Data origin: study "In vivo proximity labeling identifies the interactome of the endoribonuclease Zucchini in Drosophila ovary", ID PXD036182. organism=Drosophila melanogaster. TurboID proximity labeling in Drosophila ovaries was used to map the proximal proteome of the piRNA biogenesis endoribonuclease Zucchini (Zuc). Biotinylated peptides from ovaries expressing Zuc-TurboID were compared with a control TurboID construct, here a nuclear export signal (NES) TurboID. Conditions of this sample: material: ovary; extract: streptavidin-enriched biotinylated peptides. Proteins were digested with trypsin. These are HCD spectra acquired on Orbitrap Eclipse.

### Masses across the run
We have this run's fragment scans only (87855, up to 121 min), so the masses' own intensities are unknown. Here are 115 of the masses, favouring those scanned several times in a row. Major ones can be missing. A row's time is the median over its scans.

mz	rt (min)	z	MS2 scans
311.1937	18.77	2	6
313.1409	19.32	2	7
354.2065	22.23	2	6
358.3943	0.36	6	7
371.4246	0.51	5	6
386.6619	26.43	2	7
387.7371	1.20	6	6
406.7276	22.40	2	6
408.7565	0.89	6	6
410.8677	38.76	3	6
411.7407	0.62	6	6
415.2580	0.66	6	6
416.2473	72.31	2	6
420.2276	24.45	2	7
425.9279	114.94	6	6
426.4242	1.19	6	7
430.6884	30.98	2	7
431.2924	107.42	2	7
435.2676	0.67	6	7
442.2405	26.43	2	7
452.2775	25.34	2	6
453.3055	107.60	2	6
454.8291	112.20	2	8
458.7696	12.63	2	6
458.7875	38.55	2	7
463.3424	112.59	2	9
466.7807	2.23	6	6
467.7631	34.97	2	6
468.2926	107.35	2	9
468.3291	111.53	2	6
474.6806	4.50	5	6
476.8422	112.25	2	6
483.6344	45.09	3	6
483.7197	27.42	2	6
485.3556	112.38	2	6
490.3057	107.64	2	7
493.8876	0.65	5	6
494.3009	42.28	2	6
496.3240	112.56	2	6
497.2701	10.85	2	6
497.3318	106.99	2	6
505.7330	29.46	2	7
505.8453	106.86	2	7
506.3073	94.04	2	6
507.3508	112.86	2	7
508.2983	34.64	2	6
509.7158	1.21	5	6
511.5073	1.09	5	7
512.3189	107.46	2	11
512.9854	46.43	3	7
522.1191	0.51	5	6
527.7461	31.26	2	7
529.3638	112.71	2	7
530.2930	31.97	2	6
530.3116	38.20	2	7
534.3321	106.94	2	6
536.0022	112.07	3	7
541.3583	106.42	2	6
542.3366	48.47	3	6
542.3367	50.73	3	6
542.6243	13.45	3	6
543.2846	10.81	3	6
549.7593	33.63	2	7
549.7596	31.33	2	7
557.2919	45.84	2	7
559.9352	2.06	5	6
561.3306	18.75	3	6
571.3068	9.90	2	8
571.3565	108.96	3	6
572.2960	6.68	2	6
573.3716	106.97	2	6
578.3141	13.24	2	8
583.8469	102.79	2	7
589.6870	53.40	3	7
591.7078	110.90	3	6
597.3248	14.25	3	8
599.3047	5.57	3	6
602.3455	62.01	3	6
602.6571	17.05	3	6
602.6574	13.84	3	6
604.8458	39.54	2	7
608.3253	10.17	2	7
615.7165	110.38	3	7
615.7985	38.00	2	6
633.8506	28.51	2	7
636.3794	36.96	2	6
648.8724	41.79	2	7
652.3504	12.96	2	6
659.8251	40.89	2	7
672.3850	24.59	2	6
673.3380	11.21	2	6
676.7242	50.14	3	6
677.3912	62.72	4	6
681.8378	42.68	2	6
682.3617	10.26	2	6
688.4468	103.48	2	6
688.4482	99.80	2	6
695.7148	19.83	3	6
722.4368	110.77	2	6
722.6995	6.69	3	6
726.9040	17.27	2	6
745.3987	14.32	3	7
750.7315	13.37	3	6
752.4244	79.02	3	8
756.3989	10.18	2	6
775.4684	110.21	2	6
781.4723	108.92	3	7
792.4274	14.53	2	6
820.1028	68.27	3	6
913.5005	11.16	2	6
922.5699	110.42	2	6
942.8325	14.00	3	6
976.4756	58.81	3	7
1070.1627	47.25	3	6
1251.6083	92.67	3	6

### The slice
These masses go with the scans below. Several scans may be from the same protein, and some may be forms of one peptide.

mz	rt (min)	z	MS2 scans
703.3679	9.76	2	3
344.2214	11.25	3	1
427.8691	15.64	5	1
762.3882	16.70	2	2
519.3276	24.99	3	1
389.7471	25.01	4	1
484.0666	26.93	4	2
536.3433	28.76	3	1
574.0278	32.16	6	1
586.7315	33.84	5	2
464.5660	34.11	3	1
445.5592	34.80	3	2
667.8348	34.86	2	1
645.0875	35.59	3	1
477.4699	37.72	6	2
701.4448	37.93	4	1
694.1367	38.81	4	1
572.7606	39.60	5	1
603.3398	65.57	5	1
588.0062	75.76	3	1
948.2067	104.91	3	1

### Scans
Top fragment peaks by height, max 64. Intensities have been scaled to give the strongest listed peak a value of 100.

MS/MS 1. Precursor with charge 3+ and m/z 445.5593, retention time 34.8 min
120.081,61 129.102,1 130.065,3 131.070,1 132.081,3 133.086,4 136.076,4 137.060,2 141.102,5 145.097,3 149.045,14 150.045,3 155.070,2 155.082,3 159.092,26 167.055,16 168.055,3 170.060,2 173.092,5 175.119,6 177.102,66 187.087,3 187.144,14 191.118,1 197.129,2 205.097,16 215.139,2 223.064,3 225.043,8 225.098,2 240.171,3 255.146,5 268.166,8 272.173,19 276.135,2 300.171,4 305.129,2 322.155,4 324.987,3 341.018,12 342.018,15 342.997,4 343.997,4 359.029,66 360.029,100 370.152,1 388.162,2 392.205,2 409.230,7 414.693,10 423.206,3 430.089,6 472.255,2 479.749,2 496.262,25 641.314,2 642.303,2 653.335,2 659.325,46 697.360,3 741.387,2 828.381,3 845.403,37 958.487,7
Marked peaks:
y1 +R	175.119
y2 +P	272.173
y3 +H	409.230
y4 +S	496.262
y5 +Y	659.325
y6 +W	845.403
y6^2	423.206
y7 +L	958.487
y7^2	479.749
b2 +GF	205.097
b3 +A	276.135
y2-NH3	255.146
y3-NH3	392.205
y5-H2O	641.314
y5-NH3	642.303
y6-NH3	828.381
y6-NH3^2	414.693
b2-H2O	187.087
b5-H2O	472.255
a2	177.102
int AT-CO	145.097
int AT-H2O	155.082
int AT	173.092
int TL-CO	187.144
int TL-H2O	197.129
int TL	215.139
int SH	225.098
int LW	300.171
int YSH-H2O	370.152
int YSH	388.162
F immonium	120.081
Y immonium	136.076
W immonium	159.092
Possible sequences: {"GFATLWYSHPR": "very strong"}
From: Small ribosomal subunit protein uS14 (RpS29, Q9VH69)

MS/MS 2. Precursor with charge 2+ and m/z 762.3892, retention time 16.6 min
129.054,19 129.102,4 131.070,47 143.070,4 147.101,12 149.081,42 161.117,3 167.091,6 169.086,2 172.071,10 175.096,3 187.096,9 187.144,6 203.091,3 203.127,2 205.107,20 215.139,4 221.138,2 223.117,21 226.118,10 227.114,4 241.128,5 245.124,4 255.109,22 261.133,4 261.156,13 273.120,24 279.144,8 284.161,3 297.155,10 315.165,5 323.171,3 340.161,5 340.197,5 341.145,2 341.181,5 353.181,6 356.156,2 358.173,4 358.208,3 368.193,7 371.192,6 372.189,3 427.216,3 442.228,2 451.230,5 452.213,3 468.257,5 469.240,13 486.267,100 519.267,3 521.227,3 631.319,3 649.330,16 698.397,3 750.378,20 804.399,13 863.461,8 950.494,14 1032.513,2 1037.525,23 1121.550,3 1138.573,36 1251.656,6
Marked peaks:
y2 +NK	261.156
y4 +PQ	486.267
y5 +Y	649.330
y6 +T	750.378
y7 +I	863.461
y8 +S	950.494
y9 +S	1037.525
y9^2	519.267
y10 +T	1138.573
y11 +L	1251.656
b2 +GN	172.071
b3 +T	273.120
y1-H2O	129.102
y3-NH3	372.189
y4-H2O	468.257
y10-NH3	1121.550
b3-H2O	255.109
b4-H2O	368.193
b5-H2O	469.240
a3	245.124
int TL-CO	187.144
int TL	215.139
int PQ	226.118
int PQN	340.161
Possible sequences: {"GNTLTSSITYPQNK": "very strong"}
From: Chorion protein S38 (Cp38, P07183)

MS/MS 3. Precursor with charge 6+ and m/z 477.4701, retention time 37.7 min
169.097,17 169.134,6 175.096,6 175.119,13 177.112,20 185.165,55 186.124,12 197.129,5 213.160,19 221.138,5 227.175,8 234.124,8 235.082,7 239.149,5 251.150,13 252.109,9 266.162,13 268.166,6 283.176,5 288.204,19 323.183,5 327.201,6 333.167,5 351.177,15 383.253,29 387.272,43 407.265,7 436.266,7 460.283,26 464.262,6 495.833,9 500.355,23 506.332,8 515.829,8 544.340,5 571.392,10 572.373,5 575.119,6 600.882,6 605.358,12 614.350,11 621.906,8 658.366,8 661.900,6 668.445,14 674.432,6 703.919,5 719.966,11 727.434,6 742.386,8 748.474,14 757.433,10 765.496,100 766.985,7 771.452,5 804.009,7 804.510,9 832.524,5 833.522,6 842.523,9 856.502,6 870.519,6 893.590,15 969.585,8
Marked peaks: -
Possible sequences: no confident match

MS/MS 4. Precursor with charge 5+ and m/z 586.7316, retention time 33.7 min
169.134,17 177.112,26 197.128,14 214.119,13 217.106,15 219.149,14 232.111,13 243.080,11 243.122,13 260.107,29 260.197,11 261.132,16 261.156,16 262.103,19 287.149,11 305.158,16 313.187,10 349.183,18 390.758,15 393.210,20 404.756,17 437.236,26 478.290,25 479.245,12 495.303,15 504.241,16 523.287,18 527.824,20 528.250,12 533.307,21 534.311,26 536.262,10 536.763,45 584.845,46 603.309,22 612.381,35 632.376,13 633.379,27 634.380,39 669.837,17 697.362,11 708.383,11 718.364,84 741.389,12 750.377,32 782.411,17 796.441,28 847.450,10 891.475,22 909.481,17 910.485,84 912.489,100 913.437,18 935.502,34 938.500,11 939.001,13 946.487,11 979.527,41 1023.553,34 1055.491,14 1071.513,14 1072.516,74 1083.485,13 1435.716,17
Marked peaks:
y2 +NK	261.156
y4 +NE	504.241
y5 +V	603.309
y6 +F	750.377
y7 +Y	913.437
y11^2	669.837
y12 +P	1435.716
y12^2	718.364
y12^3	479.245
y13^2 +K	782.411
y16^2 +NVV	938.500
b5	612.381
b7^2 +PV	404.756
b8^2 +F	478.290
b9^2 +V	527.824
b10^2 +N	584.845
b11^2 +V	634.380
y17-NH3^2	979.527
int VNV	313.187
int PPAEK	523.287
y16^2 iso1	939.001
Possible sequences: {"RVKVEPVFVNVVKPPAEKYFVNENK": "very strong"}
From: Chorion protein S38 (Cp38, P07183)

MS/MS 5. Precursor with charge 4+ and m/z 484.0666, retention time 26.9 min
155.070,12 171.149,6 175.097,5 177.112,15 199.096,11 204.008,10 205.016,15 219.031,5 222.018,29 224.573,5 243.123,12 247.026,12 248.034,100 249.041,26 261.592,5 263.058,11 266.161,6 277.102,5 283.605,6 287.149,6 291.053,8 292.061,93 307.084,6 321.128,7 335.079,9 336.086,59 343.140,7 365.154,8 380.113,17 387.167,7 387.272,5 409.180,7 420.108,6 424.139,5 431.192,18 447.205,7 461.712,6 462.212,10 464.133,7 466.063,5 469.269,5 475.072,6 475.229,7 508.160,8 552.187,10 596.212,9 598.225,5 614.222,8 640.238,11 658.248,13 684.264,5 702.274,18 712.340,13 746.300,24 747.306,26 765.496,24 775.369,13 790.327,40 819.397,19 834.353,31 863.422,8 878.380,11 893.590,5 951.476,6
Marked peaks:
y3 +VLR	387.272
y7	765.496
y8 +K	893.590
a2	171.149
Possible sequences: {"VVKPAPVVLHKPPAIVLR": "weak"}
From: Chorion protein S38 (Cp38, P07183), if the peptide is right

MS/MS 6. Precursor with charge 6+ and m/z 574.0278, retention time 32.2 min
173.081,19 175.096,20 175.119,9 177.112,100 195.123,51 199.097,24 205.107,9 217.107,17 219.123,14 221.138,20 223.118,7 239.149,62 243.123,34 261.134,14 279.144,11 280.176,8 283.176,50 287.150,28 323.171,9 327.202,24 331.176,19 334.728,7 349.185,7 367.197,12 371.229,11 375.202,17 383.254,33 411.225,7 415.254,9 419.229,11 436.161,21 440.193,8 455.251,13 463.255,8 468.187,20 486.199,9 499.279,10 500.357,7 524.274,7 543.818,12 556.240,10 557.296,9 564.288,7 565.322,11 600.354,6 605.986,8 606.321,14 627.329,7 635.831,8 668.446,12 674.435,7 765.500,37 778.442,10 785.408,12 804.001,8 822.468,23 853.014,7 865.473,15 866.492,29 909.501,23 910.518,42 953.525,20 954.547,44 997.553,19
Marked peaks:
y1 +R	175.119
y4 +IVL	500.357
y6 +PA	668.446
y6^2	334.728
y7 +P	765.500
y7^2	383.254
b10^2	600.354
b15^2	853.014
Possible sequences: {"RPPTKVLVNH(+57.02)PPLVVKPAPVVLHKPPAIVLR": "very weak", "RPPTK(+57.02)VLVNHPPLVVKPAPVVLHKPPAIVLR": "very weak"}
Too few site-determining ions to place the modification firmly.
From: Chorion protein S38 (Cp38, P07183), if the peptide is right

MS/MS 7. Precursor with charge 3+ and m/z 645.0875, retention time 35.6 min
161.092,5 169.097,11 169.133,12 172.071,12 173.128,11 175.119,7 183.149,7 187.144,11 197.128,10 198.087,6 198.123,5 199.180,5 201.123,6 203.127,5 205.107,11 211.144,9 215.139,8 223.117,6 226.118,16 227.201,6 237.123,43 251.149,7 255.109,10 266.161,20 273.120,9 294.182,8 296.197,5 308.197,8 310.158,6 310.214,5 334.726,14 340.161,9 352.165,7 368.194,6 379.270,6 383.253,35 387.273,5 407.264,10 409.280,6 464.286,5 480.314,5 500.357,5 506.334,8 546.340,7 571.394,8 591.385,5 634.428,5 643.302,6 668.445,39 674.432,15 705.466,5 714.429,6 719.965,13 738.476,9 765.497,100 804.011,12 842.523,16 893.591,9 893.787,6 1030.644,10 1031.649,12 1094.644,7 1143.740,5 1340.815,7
Marked peaks:
y1 +R	175.119
y3 +VL	387.273
y4 +I	500.357
y5 +A	571.394
y6 +P	668.445
y6^2	334.726
y7 +P	765.497
y7^2	383.253
y8 +K	893.591
y9 +H	1030.644
y10 +L	1143.740
y13^2 +PVV	719.965
y15^2 +PA	804.011
b3-NH3	310.214
b4-NH3	407.264
int PA	169.097
int PV-CO	169.133
int PV	197.128
int LH	251.149
int HK	266.161
int PVV	296.197
int PVVL	409.280
int PAPVV	464.286
int PVVLH	546.340
int PPAIVL	591.385
int PVVLHK	674.432
y9 iso1	1031.649
Possible sequences: {"VVKPAPVVLHKPPAIVLR": "very strong"}
From: Chorion protein S38 (Cp38, P07183)

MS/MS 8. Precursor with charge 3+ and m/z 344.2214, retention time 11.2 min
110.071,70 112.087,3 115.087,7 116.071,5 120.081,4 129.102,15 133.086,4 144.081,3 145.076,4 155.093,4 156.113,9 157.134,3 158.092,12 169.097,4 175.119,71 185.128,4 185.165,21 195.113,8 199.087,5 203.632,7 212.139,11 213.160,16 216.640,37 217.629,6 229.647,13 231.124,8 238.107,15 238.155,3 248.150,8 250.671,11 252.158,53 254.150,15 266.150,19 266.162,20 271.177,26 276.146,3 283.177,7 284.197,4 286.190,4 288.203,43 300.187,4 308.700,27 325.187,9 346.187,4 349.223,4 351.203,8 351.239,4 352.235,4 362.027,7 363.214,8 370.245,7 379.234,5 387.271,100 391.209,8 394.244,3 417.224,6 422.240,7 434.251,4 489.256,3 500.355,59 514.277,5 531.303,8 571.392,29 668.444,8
Against scan 7, this peptide measures about 902.60 Da lighter. Shared peaks include scan 7's y1, y3, y4, y5 and y6.
Marked peaks:
y1 +R	175.119
y2 +L	288.203
y3 +V	387.271
y4 +I	500.355
y5 +A	571.392
y6 +P	668.444
b2 +HK	266.162
b3 +P	363.214
b5 +PA	531.303
y1-NH3	158.092
y2-NH3	271.177
y3-NH3	370.245
b2-H2O	248.150
b3-NH3	346.187
b5-NH3	514.277
int AI-CO	157.134
int PA	169.097
int AI	185.128
int IV-CO	185.165
int PP	195.113
int IV	213.160
int PPA	266.150
int AIV	284.197
int PPAI	379.234
int KPPA	394.244
H immonium	110.071
R-NH3 immonium	112.087
Possible sequences: {"HKPPAIVLR": "very strong"}
From: Chorion protein S38 (Cp38, P07183)

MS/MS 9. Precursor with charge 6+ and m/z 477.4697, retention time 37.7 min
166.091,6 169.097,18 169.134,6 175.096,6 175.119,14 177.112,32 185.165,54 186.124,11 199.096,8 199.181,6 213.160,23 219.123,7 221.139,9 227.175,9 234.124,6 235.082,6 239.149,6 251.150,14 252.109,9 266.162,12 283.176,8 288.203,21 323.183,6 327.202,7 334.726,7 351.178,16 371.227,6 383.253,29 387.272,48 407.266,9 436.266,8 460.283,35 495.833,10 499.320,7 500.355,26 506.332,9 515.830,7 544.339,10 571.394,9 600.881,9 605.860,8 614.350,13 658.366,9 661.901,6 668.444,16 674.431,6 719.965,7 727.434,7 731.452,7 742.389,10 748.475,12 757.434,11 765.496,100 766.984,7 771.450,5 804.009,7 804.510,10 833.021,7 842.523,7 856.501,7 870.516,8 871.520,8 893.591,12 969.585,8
Compared with scan 7, this peptide measures about 926.53 Da heavier. The peaks in common include scan 7's y3, y4, y5, y6, y6^2, y7, y7^2 and y8.
Marked peaks:
y1 +R	175.119
y2 +L	288.203
y3 +V	387.272
y4 +I	500.355
y5 +A	571.394
y6 +P	668.444
y6^2	334.726
y7 +P	765.496
y7^2	383.253
y8 +K	893.591
y9^2 +H(+57.02)	544.339
y10^2 +L	600.881
y13^2 +PVV	748.475
y13^3	499.320
b2 +VL	213.160
b7	757.434
b8 +L	870.516
b9 +V	969.585
b14^2	731.452
a2	185.165
a8	842.523
int PA	169.097
int NH	252.109
int H(+57.02)K	323.183
int LVN	327.202
int VNH	351.178
int PPLV	407.266
int LH(+57.02)K	436.266
int PPLVV	506.332
b8 iso1	871.520
Possible sequences: {"VLVNHPPLVVKPAPVVLH(+57.02)KPPAIVLR": "weak", "VLVNHPPLVVK(+57.02)PAPVVLHKPPAIVLR": "very weak"}
Too few site-determining ions to place the modification firmly.
From: Chorion protein S38 (Cp38, P07183), if the peptide is right

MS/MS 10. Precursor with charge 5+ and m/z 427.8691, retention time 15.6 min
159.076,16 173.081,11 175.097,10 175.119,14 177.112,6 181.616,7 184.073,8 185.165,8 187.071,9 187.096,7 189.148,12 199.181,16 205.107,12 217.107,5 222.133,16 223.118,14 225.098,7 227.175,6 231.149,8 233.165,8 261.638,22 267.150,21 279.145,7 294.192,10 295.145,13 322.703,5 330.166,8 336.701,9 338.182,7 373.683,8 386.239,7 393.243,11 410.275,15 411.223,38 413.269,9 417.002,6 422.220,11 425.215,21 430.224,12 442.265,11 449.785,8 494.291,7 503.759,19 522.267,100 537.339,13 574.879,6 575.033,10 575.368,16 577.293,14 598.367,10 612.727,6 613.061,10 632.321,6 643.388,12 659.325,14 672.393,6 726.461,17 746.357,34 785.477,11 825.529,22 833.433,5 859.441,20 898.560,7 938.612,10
Marked peaks:
y4	442.265
y5 +R	598.367
y6 +K	726.461
y7 +V	825.529
y7^2	413.269
y8 +I	938.612
y10^2 +PI	574.879
y14^3	537.339
y15^3 +I	575.033
y16^3 +L	612.727
b2 +GE	187.071
b9^2	494.291
a2	159.076
y15^3 iso1	575.368
y16^3 iso1	613.061
Possible sequences: {"GEILIHRPAPIIVKRPPTK": "very strong"}
From: Chorion protein S38 (Cp38, P07183)

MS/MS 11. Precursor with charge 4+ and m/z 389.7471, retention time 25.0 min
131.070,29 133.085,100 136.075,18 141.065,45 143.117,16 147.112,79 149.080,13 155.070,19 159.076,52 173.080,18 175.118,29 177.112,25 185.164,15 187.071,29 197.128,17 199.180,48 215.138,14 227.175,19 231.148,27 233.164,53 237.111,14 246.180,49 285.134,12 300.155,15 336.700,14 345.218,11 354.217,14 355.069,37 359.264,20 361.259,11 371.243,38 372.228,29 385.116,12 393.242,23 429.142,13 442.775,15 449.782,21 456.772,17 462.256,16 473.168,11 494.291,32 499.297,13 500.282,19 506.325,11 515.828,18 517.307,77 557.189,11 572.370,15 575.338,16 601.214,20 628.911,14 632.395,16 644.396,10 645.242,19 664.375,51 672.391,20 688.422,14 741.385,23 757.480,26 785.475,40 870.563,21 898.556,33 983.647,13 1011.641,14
Against scan 10, this peptide measures about 579.35 Da lighter. Recurring here: that scan's b2 and b9^2. Moved by the same mass: that scan's y6 to 147.112 (y1 here), y7 to 246.180 (y2 here), y8 to 359.264 (y3 here).
Marked peaks:
y1 +K	147.112
y2 +V	246.180
y3 +I	359.264
y9^2	515.828
y10^2 +I	572.370
y11^2 +L	628.911
b2 +GE	187.071
b3 +I	300.155
b9^2	494.291
a2	159.076
int HRPA	462.256
Possible sequences: {"GEILIHRPAPIIVK": "very strong"}
From: Chorion protein S38 (Cp38, P07183)

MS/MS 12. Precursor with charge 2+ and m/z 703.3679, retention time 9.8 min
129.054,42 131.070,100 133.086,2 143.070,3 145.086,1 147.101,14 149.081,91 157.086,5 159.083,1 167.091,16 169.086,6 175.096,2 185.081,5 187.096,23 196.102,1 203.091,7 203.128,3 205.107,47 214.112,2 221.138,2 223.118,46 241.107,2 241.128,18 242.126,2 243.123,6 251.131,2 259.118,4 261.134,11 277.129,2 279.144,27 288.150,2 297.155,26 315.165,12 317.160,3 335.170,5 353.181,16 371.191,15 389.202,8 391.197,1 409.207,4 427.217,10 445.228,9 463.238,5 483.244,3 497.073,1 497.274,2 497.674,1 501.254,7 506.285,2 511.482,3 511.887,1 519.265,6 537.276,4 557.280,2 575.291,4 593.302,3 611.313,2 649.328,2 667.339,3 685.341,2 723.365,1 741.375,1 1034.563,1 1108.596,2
Marked peaks: -
Possible sequences: no peptide assigned

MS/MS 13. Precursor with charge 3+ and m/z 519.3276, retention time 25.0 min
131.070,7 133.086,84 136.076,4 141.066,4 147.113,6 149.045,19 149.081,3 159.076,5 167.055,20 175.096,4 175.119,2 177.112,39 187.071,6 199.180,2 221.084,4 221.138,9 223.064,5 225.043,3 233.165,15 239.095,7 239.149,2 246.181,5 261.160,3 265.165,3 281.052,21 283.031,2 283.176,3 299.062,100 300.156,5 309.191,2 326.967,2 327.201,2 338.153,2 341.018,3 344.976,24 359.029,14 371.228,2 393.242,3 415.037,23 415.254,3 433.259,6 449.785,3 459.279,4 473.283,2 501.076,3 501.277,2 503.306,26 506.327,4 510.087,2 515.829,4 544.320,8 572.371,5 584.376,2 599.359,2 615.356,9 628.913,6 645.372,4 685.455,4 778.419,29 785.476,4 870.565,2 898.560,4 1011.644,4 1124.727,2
Same neutral mass as scan 11, in a different charge state and at about the same time. Recurring here: that scan's b2, b3, y1, y2, y9^2, y10^2 and y11^2.
Marked peaks:
y1 +K	147.113
y2 +V	246.181
y9^2	515.829
y10^2 +I	572.371
y11^2 +L	628.913
y12^2 +I	685.455
b2 +GE	187.071
b3 +I	300.156
b11^2	599.359
b6-H2O	645.372
a2	159.076
Possible sequences: {"GEILIHRPAPIIVK": "strong"}
From: Chorion protein S38 (Cp38, P07183)

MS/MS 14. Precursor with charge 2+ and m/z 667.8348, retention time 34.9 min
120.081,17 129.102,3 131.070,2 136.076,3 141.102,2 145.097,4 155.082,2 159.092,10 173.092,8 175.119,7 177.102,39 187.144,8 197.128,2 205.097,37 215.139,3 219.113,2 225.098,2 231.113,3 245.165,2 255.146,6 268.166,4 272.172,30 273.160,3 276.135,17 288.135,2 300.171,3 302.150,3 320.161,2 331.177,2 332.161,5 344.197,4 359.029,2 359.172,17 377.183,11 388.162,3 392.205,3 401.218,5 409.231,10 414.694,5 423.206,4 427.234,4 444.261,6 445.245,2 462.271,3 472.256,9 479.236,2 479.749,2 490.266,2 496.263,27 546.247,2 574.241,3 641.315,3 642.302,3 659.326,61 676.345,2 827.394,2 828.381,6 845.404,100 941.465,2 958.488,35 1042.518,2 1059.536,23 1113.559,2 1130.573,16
The same neutral mass as scan 1, in a different charge state and at about the same time. Shared peaks include scan 1's y2, y3, y4, y5, y6, y6^2, y7 and y7^2.
Marked peaks:
y1 +R	175.119
y2 +P	272.172
y3 +H	409.231
y4 +S	496.263
y5 +Y	659.326
y6 +W	845.404
y6^2	423.206
y7 +L	958.488
y7^2	479.749
y8 +T	1059.536
y9 +A	1130.573
b2 +GF	205.097
b3 +A	276.135
b4 +T	377.183
b5 +L	490.266
b6 +W	676.345
y2-NH3	255.146
y3-NH3	392.205
y4-NH3	479.236
y5-H2O	641.315
y5-NH3	642.302
y6-H2O	827.394
y6-NH3	828.381
y6-NH3^2	414.694
y7-NH3	941.465
y8-NH3	1042.518
b4-H2O	359.172
b5-H2O	472.256
a2	177.102
a5	462.271
int AT-CO	145.097
int AT-H2O	155.082
int AT	173.092
int TL-CO	187.144
int TL-H2O	197.128
int TL	215.139
int FA	219.113
int SH	225.098
int LW	300.171
int FAT-H2O	302.150
int FAT	320.161
int YSH	388.162
int TLW	401.218
int WYSH	574.241
F immonium	120.081
Y immonium	136.076
W immonium	159.092
Possible sequences: {"GFATLWYSHPR": "very strong"}
From: Small ribosomal subunit protein uS14 (RpS29, Q9VH69)

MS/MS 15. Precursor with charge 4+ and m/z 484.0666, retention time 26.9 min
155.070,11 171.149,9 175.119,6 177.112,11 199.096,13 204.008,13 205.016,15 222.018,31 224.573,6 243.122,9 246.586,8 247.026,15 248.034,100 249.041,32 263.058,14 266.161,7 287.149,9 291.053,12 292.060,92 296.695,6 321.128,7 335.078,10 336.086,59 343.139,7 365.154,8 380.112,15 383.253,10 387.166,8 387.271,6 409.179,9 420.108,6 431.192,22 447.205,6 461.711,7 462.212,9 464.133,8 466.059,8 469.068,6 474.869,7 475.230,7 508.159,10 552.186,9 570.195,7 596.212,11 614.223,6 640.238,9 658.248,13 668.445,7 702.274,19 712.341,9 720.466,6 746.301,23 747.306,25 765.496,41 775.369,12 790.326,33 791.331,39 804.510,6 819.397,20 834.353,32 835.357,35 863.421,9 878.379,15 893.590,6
The same neutral mass as scan 7, at another charge, but 9 min earlier. The peaks in common include scan 7's y1, y3, y6, y7, y7^2 and y8.
Marked peaks:
y1 +R	175.119
y3 +VL	387.271
y6 +PAI	668.445
y7 +P	765.496
y7^2	383.253
y8 +K	893.590
b6^2	296.695
a2	171.149
Possible sequences: {"VVKPAPVVLHKPPAIVLR": "moderate"}
From: Chorion protein S38 (Cp38, P07183), if the peptide is right

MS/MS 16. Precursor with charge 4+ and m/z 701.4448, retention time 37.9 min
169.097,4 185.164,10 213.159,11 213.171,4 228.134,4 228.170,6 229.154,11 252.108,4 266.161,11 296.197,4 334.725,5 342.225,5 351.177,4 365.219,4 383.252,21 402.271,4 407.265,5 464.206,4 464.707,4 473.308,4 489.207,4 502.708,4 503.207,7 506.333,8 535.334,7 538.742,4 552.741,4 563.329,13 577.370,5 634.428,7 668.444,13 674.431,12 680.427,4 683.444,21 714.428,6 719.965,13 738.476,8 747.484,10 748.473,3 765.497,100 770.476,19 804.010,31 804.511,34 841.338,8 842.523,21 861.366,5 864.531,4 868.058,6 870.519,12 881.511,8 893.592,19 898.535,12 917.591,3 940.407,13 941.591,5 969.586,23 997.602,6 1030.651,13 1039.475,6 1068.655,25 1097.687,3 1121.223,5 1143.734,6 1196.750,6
Relative to scan 7, this peptide measures about 869.51 Da heavier. Shared peaks include scan 7's y6^2, y7, y7^2, y8, y9, y10, y13^2 and y15^2.
Marked peaks:
y6	668.444
y6^2	334.725
y7 +P	765.497
y7^2	383.252
y8 +K	893.592
y9 +H	1030.651
y10 +L	1143.734
y13^2 +PVV	719.965
y15^2 +PA	804.010
y16^2 +K	868.058
y17^2 +V	917.591
y21^3	747.484
b2 +VL	213.159
b5 +VNH	563.329
b8 +PPL	870.519
b9 +V	969.586
b10 +V	1068.655
b11 +K	1196.750
y7-NH3	748.473
a2	185.164
a5	535.334
a8	842.523
a9	941.591
int PA	169.097
int VK	228.170
int NH	252.108
int HK	266.161
int PVV	296.197
int VNH	351.177
int PAPV	365.219
int PPLV	407.265
int PPLVV	506.333
int PAPVVL	577.370
int PPLVVK	634.428
int PVVLHK	674.431
y15^2 iso1	804.511
Possible sequences: {"VLVNHPPLVVKPAPVVLHKPPAIVLR": "strong"}
From: Chorion protein S38 (Cp38, P07183)

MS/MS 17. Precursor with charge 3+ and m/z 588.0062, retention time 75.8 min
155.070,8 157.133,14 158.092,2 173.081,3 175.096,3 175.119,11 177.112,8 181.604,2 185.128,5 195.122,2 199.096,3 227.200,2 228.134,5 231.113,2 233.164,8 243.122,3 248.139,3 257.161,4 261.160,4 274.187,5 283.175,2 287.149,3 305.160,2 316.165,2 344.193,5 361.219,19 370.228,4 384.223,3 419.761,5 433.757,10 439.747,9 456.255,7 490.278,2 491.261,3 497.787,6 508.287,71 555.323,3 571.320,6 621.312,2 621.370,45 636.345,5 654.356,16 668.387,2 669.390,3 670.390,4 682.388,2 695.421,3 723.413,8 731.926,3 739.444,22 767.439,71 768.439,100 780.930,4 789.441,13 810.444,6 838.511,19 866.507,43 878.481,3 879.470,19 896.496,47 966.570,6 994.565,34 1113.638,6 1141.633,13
Marked peaks:
y1 +R	175.119
y2 +V	274.187
y3 +S	361.219
y4 +F	508.287
y5 +L	621.370
y6 +F	768.439
y7 +Q	896.496
y12^2	731.926
y13^2 +D	789.441
b2 +AI	185.128
b4 +DR	456.255
b6 +PT	654.356
b7 +L	767.439
b7^2	384.223
b8 +V	866.507
b8^2	433.757
b9 +Q	994.565
b9^2	497.787
b10 +F	1141.633
b10^2	571.320
y1-NH3	158.092
y2-NH3	257.161
y3-NH3	344.193
y4-H2O	490.278
y4-NH3	491.261
y7-H2O	878.481
y7-NH3	879.470
y7-H2O^2	439.747
y12-NH3^2	723.413
y13-NH3^2	780.930
b6-H2O	636.345
a2	157.133
a7	739.444
a8	838.511
a9	966.570
a10	1113.638
int VQ	228.134
int FL-CO	233.164
int FL	261.160
Possible sequences: {"AIDRPTLVQFLFSVR": "very strong"}
From: Protein farnesyltransferase subunit beta (Fntb, Q9VEV7)

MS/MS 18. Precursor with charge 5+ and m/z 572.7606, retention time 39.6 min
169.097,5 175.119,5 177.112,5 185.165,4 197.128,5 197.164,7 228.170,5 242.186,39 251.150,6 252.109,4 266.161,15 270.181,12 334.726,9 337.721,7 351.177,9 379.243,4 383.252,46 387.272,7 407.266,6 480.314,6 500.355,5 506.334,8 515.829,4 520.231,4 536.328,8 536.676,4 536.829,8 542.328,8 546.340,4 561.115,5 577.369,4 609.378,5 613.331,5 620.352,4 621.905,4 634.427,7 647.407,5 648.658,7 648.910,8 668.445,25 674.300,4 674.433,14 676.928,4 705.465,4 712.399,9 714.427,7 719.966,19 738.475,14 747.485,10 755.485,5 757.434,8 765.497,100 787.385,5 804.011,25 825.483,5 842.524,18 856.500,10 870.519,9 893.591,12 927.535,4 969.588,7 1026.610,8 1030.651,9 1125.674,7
Relative to scan 16, this peptide measures about 57.02 Da heavier. Shared peaks include scan 16's y6^2, y7, y7^2, y8, y9, y13^2, y15^2 and y21^3. Moved by the same mass: scan 16's b2 to 270.181, b5 to 620.352, b8 to 927.535, b9 to 1026.610, b10 to 1125.674.
Marked peaks:
y1 +R	175.119
y3 +VL	387.272
y4 +I	500.355
y6 +PA	668.445
y6^2	334.726
y7 +P	765.497
y7^2	383.252
y8 +K	893.591
y9 +H	1030.651
y9^2	515.829
y11^2 +VL	621.905
y13^2 +PV	719.966
y13^3	480.314
y14^2 +A	755.485
y15^2 +P	804.011
y21^3	747.485
b2 +(+57.02)-VL	270.181
b5 +VNH	620.352
b8 +PPL	927.535
b9 +V	1026.610
b10 +V	1125.674
a2	242.186
int PA	169.097
int PV	197.128
int VK	228.170
int LH	251.150
int NH	252.109
int HK	266.161
int VNH	351.177
int LHK	379.243
int PPLV	407.266
int PPLVV	506.334
int PVVLH	546.340
int PAPVVL	577.369
int PPLVVK	634.427
int PVVLHK	674.433
Possible sequences: {"(+57.02)-VLVNHPPLVVKPAPVVLHKPPAIVLR": "moderate"}
From: Chorion protein S38 (Cp38, P07183), if the peptide is right

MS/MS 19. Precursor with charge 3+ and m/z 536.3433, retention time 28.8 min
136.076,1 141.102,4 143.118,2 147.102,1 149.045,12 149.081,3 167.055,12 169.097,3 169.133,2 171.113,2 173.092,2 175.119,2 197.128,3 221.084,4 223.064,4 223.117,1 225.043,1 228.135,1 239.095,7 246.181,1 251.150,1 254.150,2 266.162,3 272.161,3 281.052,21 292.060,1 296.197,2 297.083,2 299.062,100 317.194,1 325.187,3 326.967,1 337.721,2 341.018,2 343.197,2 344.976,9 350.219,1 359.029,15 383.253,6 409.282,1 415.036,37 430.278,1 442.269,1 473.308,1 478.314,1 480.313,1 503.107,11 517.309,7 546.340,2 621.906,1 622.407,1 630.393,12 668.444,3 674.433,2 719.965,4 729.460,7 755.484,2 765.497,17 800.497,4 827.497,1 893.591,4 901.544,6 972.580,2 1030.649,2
Compared with scan 7, the neutral mass is about 326.23 Da lighter. The peaks in common include that scan's y1, y6, y7, y7^2, y8, y9 and y13^2.
Marked peaks:
y1 +R	175.119
y6	668.444
y7 +P	765.497
y7^2	383.253
y8 +K	893.591
y9 +H	1030.649
y11^2 +VL	621.906
y13^2 +PV	719.965
y13^3	480.313
y14^2 +A	755.484
b2 +PA	169.097
a2	141.102
y11^2 iso1	622.407
Possible sequences: {"PAPVVLHKPPAIVLR": "strong"}
From: Chorion protein S38 (Cp38, P07183)

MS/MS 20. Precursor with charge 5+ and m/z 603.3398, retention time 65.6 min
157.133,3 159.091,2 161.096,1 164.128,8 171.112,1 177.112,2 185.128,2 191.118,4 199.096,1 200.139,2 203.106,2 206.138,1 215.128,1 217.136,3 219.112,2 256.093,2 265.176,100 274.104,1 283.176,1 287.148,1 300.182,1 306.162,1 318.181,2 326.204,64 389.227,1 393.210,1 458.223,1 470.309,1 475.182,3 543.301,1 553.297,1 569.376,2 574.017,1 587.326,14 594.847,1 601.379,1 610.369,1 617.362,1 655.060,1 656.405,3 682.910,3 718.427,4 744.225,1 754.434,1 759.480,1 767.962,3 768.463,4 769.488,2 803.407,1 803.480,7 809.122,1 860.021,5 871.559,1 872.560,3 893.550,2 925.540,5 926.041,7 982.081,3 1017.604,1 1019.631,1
Marked peaks:
y6	718.427
y10^2	601.379
y11^2 +Y	682.910
y13^2 +VA	767.962
y14^2 +A	803.480
y15^2 +L	860.021
y16^2 +M	925.540
y16^3	617.362
y17^2 +I	982.081
y17^3	655.060
y18^2 +A	1017.604
b3 +GSE	274.104
b5 +LA	458.223
b3-H2O	256.093
b6-H2O	553.297
y13^2 iso1	768.463
y16^2 iso1	926.041
Possible sequences: {"GSELAIYGTSAIMLAVAYAKRKPAYLVR": "strong"}
From: GH17623p (CG3364, Q7K332)

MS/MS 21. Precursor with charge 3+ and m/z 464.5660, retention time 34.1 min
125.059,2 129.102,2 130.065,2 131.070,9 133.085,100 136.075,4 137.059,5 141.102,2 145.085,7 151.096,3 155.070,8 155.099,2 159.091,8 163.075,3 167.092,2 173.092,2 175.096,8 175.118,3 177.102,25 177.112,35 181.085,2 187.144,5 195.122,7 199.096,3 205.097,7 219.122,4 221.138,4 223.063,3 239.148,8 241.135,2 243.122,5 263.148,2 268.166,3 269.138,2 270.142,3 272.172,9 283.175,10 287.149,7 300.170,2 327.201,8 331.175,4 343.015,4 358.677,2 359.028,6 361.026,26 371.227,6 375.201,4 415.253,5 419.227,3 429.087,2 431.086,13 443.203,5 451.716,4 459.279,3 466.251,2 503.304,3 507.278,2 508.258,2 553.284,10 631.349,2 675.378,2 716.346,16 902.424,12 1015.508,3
Relative to scan 1, this peptide measures about 57.02 Da heavier. Shared peaks include that scan's b2, y1 and y2. Moved by the same mass, divided by the ion's charge: scan 1's y3 to 466.251, y4 to 553.284, y5 to 716.346, y6 to 902.424, y6^2 to 451.716.
Marked peaks:
y1 +R	175.118
y2 +P	272.172
y3 +H(+57.02)	466.251
y4 +S	553.284
y5 +Y	716.346
y5^2	358.677
y6 +W	902.424
y6^2	451.716
y7 +L	1015.508
y7^2	508.258
b2 +GF	205.097
y6-NH3^2	443.203
a2	177.102
Y immonium	136.075
W immonium	159.091
Possible sequences: {"GFATLWYSH(+57.02)PR": "strong"}
From: Small ribosomal subunit protein uS14 (RpS29, Q9VH69)

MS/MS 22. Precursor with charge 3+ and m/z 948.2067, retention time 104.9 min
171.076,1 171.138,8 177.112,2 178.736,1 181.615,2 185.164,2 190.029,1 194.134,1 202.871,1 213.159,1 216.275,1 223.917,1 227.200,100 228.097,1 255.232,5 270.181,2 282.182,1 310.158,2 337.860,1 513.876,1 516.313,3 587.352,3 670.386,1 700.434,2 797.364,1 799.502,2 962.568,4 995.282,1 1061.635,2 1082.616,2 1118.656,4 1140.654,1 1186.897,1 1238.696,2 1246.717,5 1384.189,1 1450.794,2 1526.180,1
Marked peaks:
y5	516.313
y6 +A	587.352
y7 +L	700.434
y8 +V	799.502
y9 +Y	962.568
y10 +V	1061.635
y11 +G	1118.656
y13 +GA	1246.717
b2 +VL	213.159
b3 +G	270.181
b10	1082.616
a2	185.164
Possible sequences: {"VLGLWDLTALGVGSTLGAGVYVLAGQIAK": "strong"}
From: Uncharacterized protein, isoform F (Dmel\CG7255, Q2PDY3)

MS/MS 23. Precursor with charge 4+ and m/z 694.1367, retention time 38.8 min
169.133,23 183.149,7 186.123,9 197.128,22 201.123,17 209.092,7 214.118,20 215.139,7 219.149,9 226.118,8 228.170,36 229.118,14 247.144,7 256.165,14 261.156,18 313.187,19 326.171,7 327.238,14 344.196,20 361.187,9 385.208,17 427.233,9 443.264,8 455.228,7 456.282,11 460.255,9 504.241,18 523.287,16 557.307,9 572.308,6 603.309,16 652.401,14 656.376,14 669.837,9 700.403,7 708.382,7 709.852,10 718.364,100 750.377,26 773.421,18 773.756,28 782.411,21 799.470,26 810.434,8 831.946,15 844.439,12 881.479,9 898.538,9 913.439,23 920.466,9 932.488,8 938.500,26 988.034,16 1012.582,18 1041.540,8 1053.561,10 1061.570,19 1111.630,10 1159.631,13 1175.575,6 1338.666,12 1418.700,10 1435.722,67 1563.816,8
Compared with scan 4, the neutral mass is about 156.10 Da lighter. Shared peaks include scan 4's y5, y6, y7, y11^2, y12, y12^2, y13^2 and y16^2. Moved by the same mass: that scan's b5 to 456.282 (b4 here).
Marked peaks:
y2 +NK	261.156
y4 +NE	504.241
y5 +V	603.309
y6 +F	750.377
y7 +Y	913.439
y8 +K	1041.540
y11 +PAE	1338.666
y11^2	669.837
y12 +P	1435.722
y12^2	718.364
y13 +K	1563.816
y13^2	782.411
y14^2 +V	831.946
y15^2 +V	881.479
y16^2 +N	938.500
y17^2 +V	988.034
y18^2 +F	1061.570
y20^2 +PV	1159.631
y20^3	773.421
b2 +VK	228.170
b3 +V	327.238
b4 +E	456.282
b6 +PV	652.401
b7 +F	799.470
b8 +V	898.538
b9 +N	1012.582
y12-NH3	1418.700
y12-NH3^2	709.852
int PV-CO	169.133
int VN-CO	186.123
int PV	197.128
int VE-CO	201.123
int VN	214.118
int VF-CO	219.149
int VE	229.118
int VF	247.144
int VNV	313.187
int VEP	326.171
int PVF	344.196
int FVN	361.187
int PVFV	443.264
int VFVN	460.255
int PPAEK	523.287
int PVFVN	557.307
int PVFVNV	656.376
y20^3 iso1	773.756
Possible sequences: {"VKVEPVFVNVVKPPAEKYFVNENK": "very strong"}
From: Chorion protein S38 (Cp38, P07183)

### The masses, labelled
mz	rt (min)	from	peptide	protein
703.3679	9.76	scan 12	unlabelled	-
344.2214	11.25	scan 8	HKPPAIVLR	Cp38
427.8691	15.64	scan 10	GEILIHRPAPIIVKRPPTK	Cp38
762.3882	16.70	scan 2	GNTLTSSITYPQNK	Cp38
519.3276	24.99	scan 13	GEILIHRPAPIIVK	Cp38
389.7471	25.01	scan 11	GEILIHRPAPIIVK	Cp38
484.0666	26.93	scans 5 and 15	VVKPAPVVLHKPPAIVLR (uncertain)	Cp38, if the peptide is right
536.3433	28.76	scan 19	PAPVVLHKPPAIVLR	Cp38
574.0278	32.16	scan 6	RPPTKVLVNH(+57.02)PPLVVKPAPVVLHKPPAIVLR (only a guess)	Cp38, if the peptide is right
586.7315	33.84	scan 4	RVKVEPVFVNVVKPPAEKYFVNENK	Cp38
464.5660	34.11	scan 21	GFATLWYSH(+57.02)PR	RpS29
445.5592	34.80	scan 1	GFATLWYSHPR	RpS29
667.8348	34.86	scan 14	GFATLWYSHPR	RpS29
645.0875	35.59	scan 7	VVKPAPVVLHKPPAIVLR	Cp38
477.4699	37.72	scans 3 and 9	VLVNHPPLVVKPAPVVLH(+57.02)KPPAIVLR (uncertain)	Cp38, if the peptide is right
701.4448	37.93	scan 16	VLVNHPPLVVKPAPVVLHKPPAIVLR	Cp38
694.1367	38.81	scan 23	VKVEPVFVNVVKPPAEKYFVNENK	Cp38
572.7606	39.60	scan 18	(+57.02)-VLVNHPPLVVKPAPVVLHKPPAIVLR (uncertain)	Cp38, if the peptide is right
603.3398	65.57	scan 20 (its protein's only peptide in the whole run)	GSELAIYGTSAIMLAVAYAKRKPAYLVR	GH17623p (Q7K332) (rests on one peptide)
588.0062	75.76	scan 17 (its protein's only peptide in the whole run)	AIDRPTLVQFLFSVR	Fntb (rests on one peptide)
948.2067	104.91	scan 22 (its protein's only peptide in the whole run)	VLGLWDLTALGVGSTLGAGVYVLAGQIAK	Uncharacterized protein, isoform F (Q2PDY3) (rests on one peptide)

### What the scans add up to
- Scans 2, 4, 7, 8, 10, 11, 13, 16, 19 and 23: 9 peptides of Chorion protein S38 (Cp38, P07183). These scans cover residues 103-161 and 171-195 of its 306 residues. Scans 5, 6, 9, 15 and 18 may belong here too.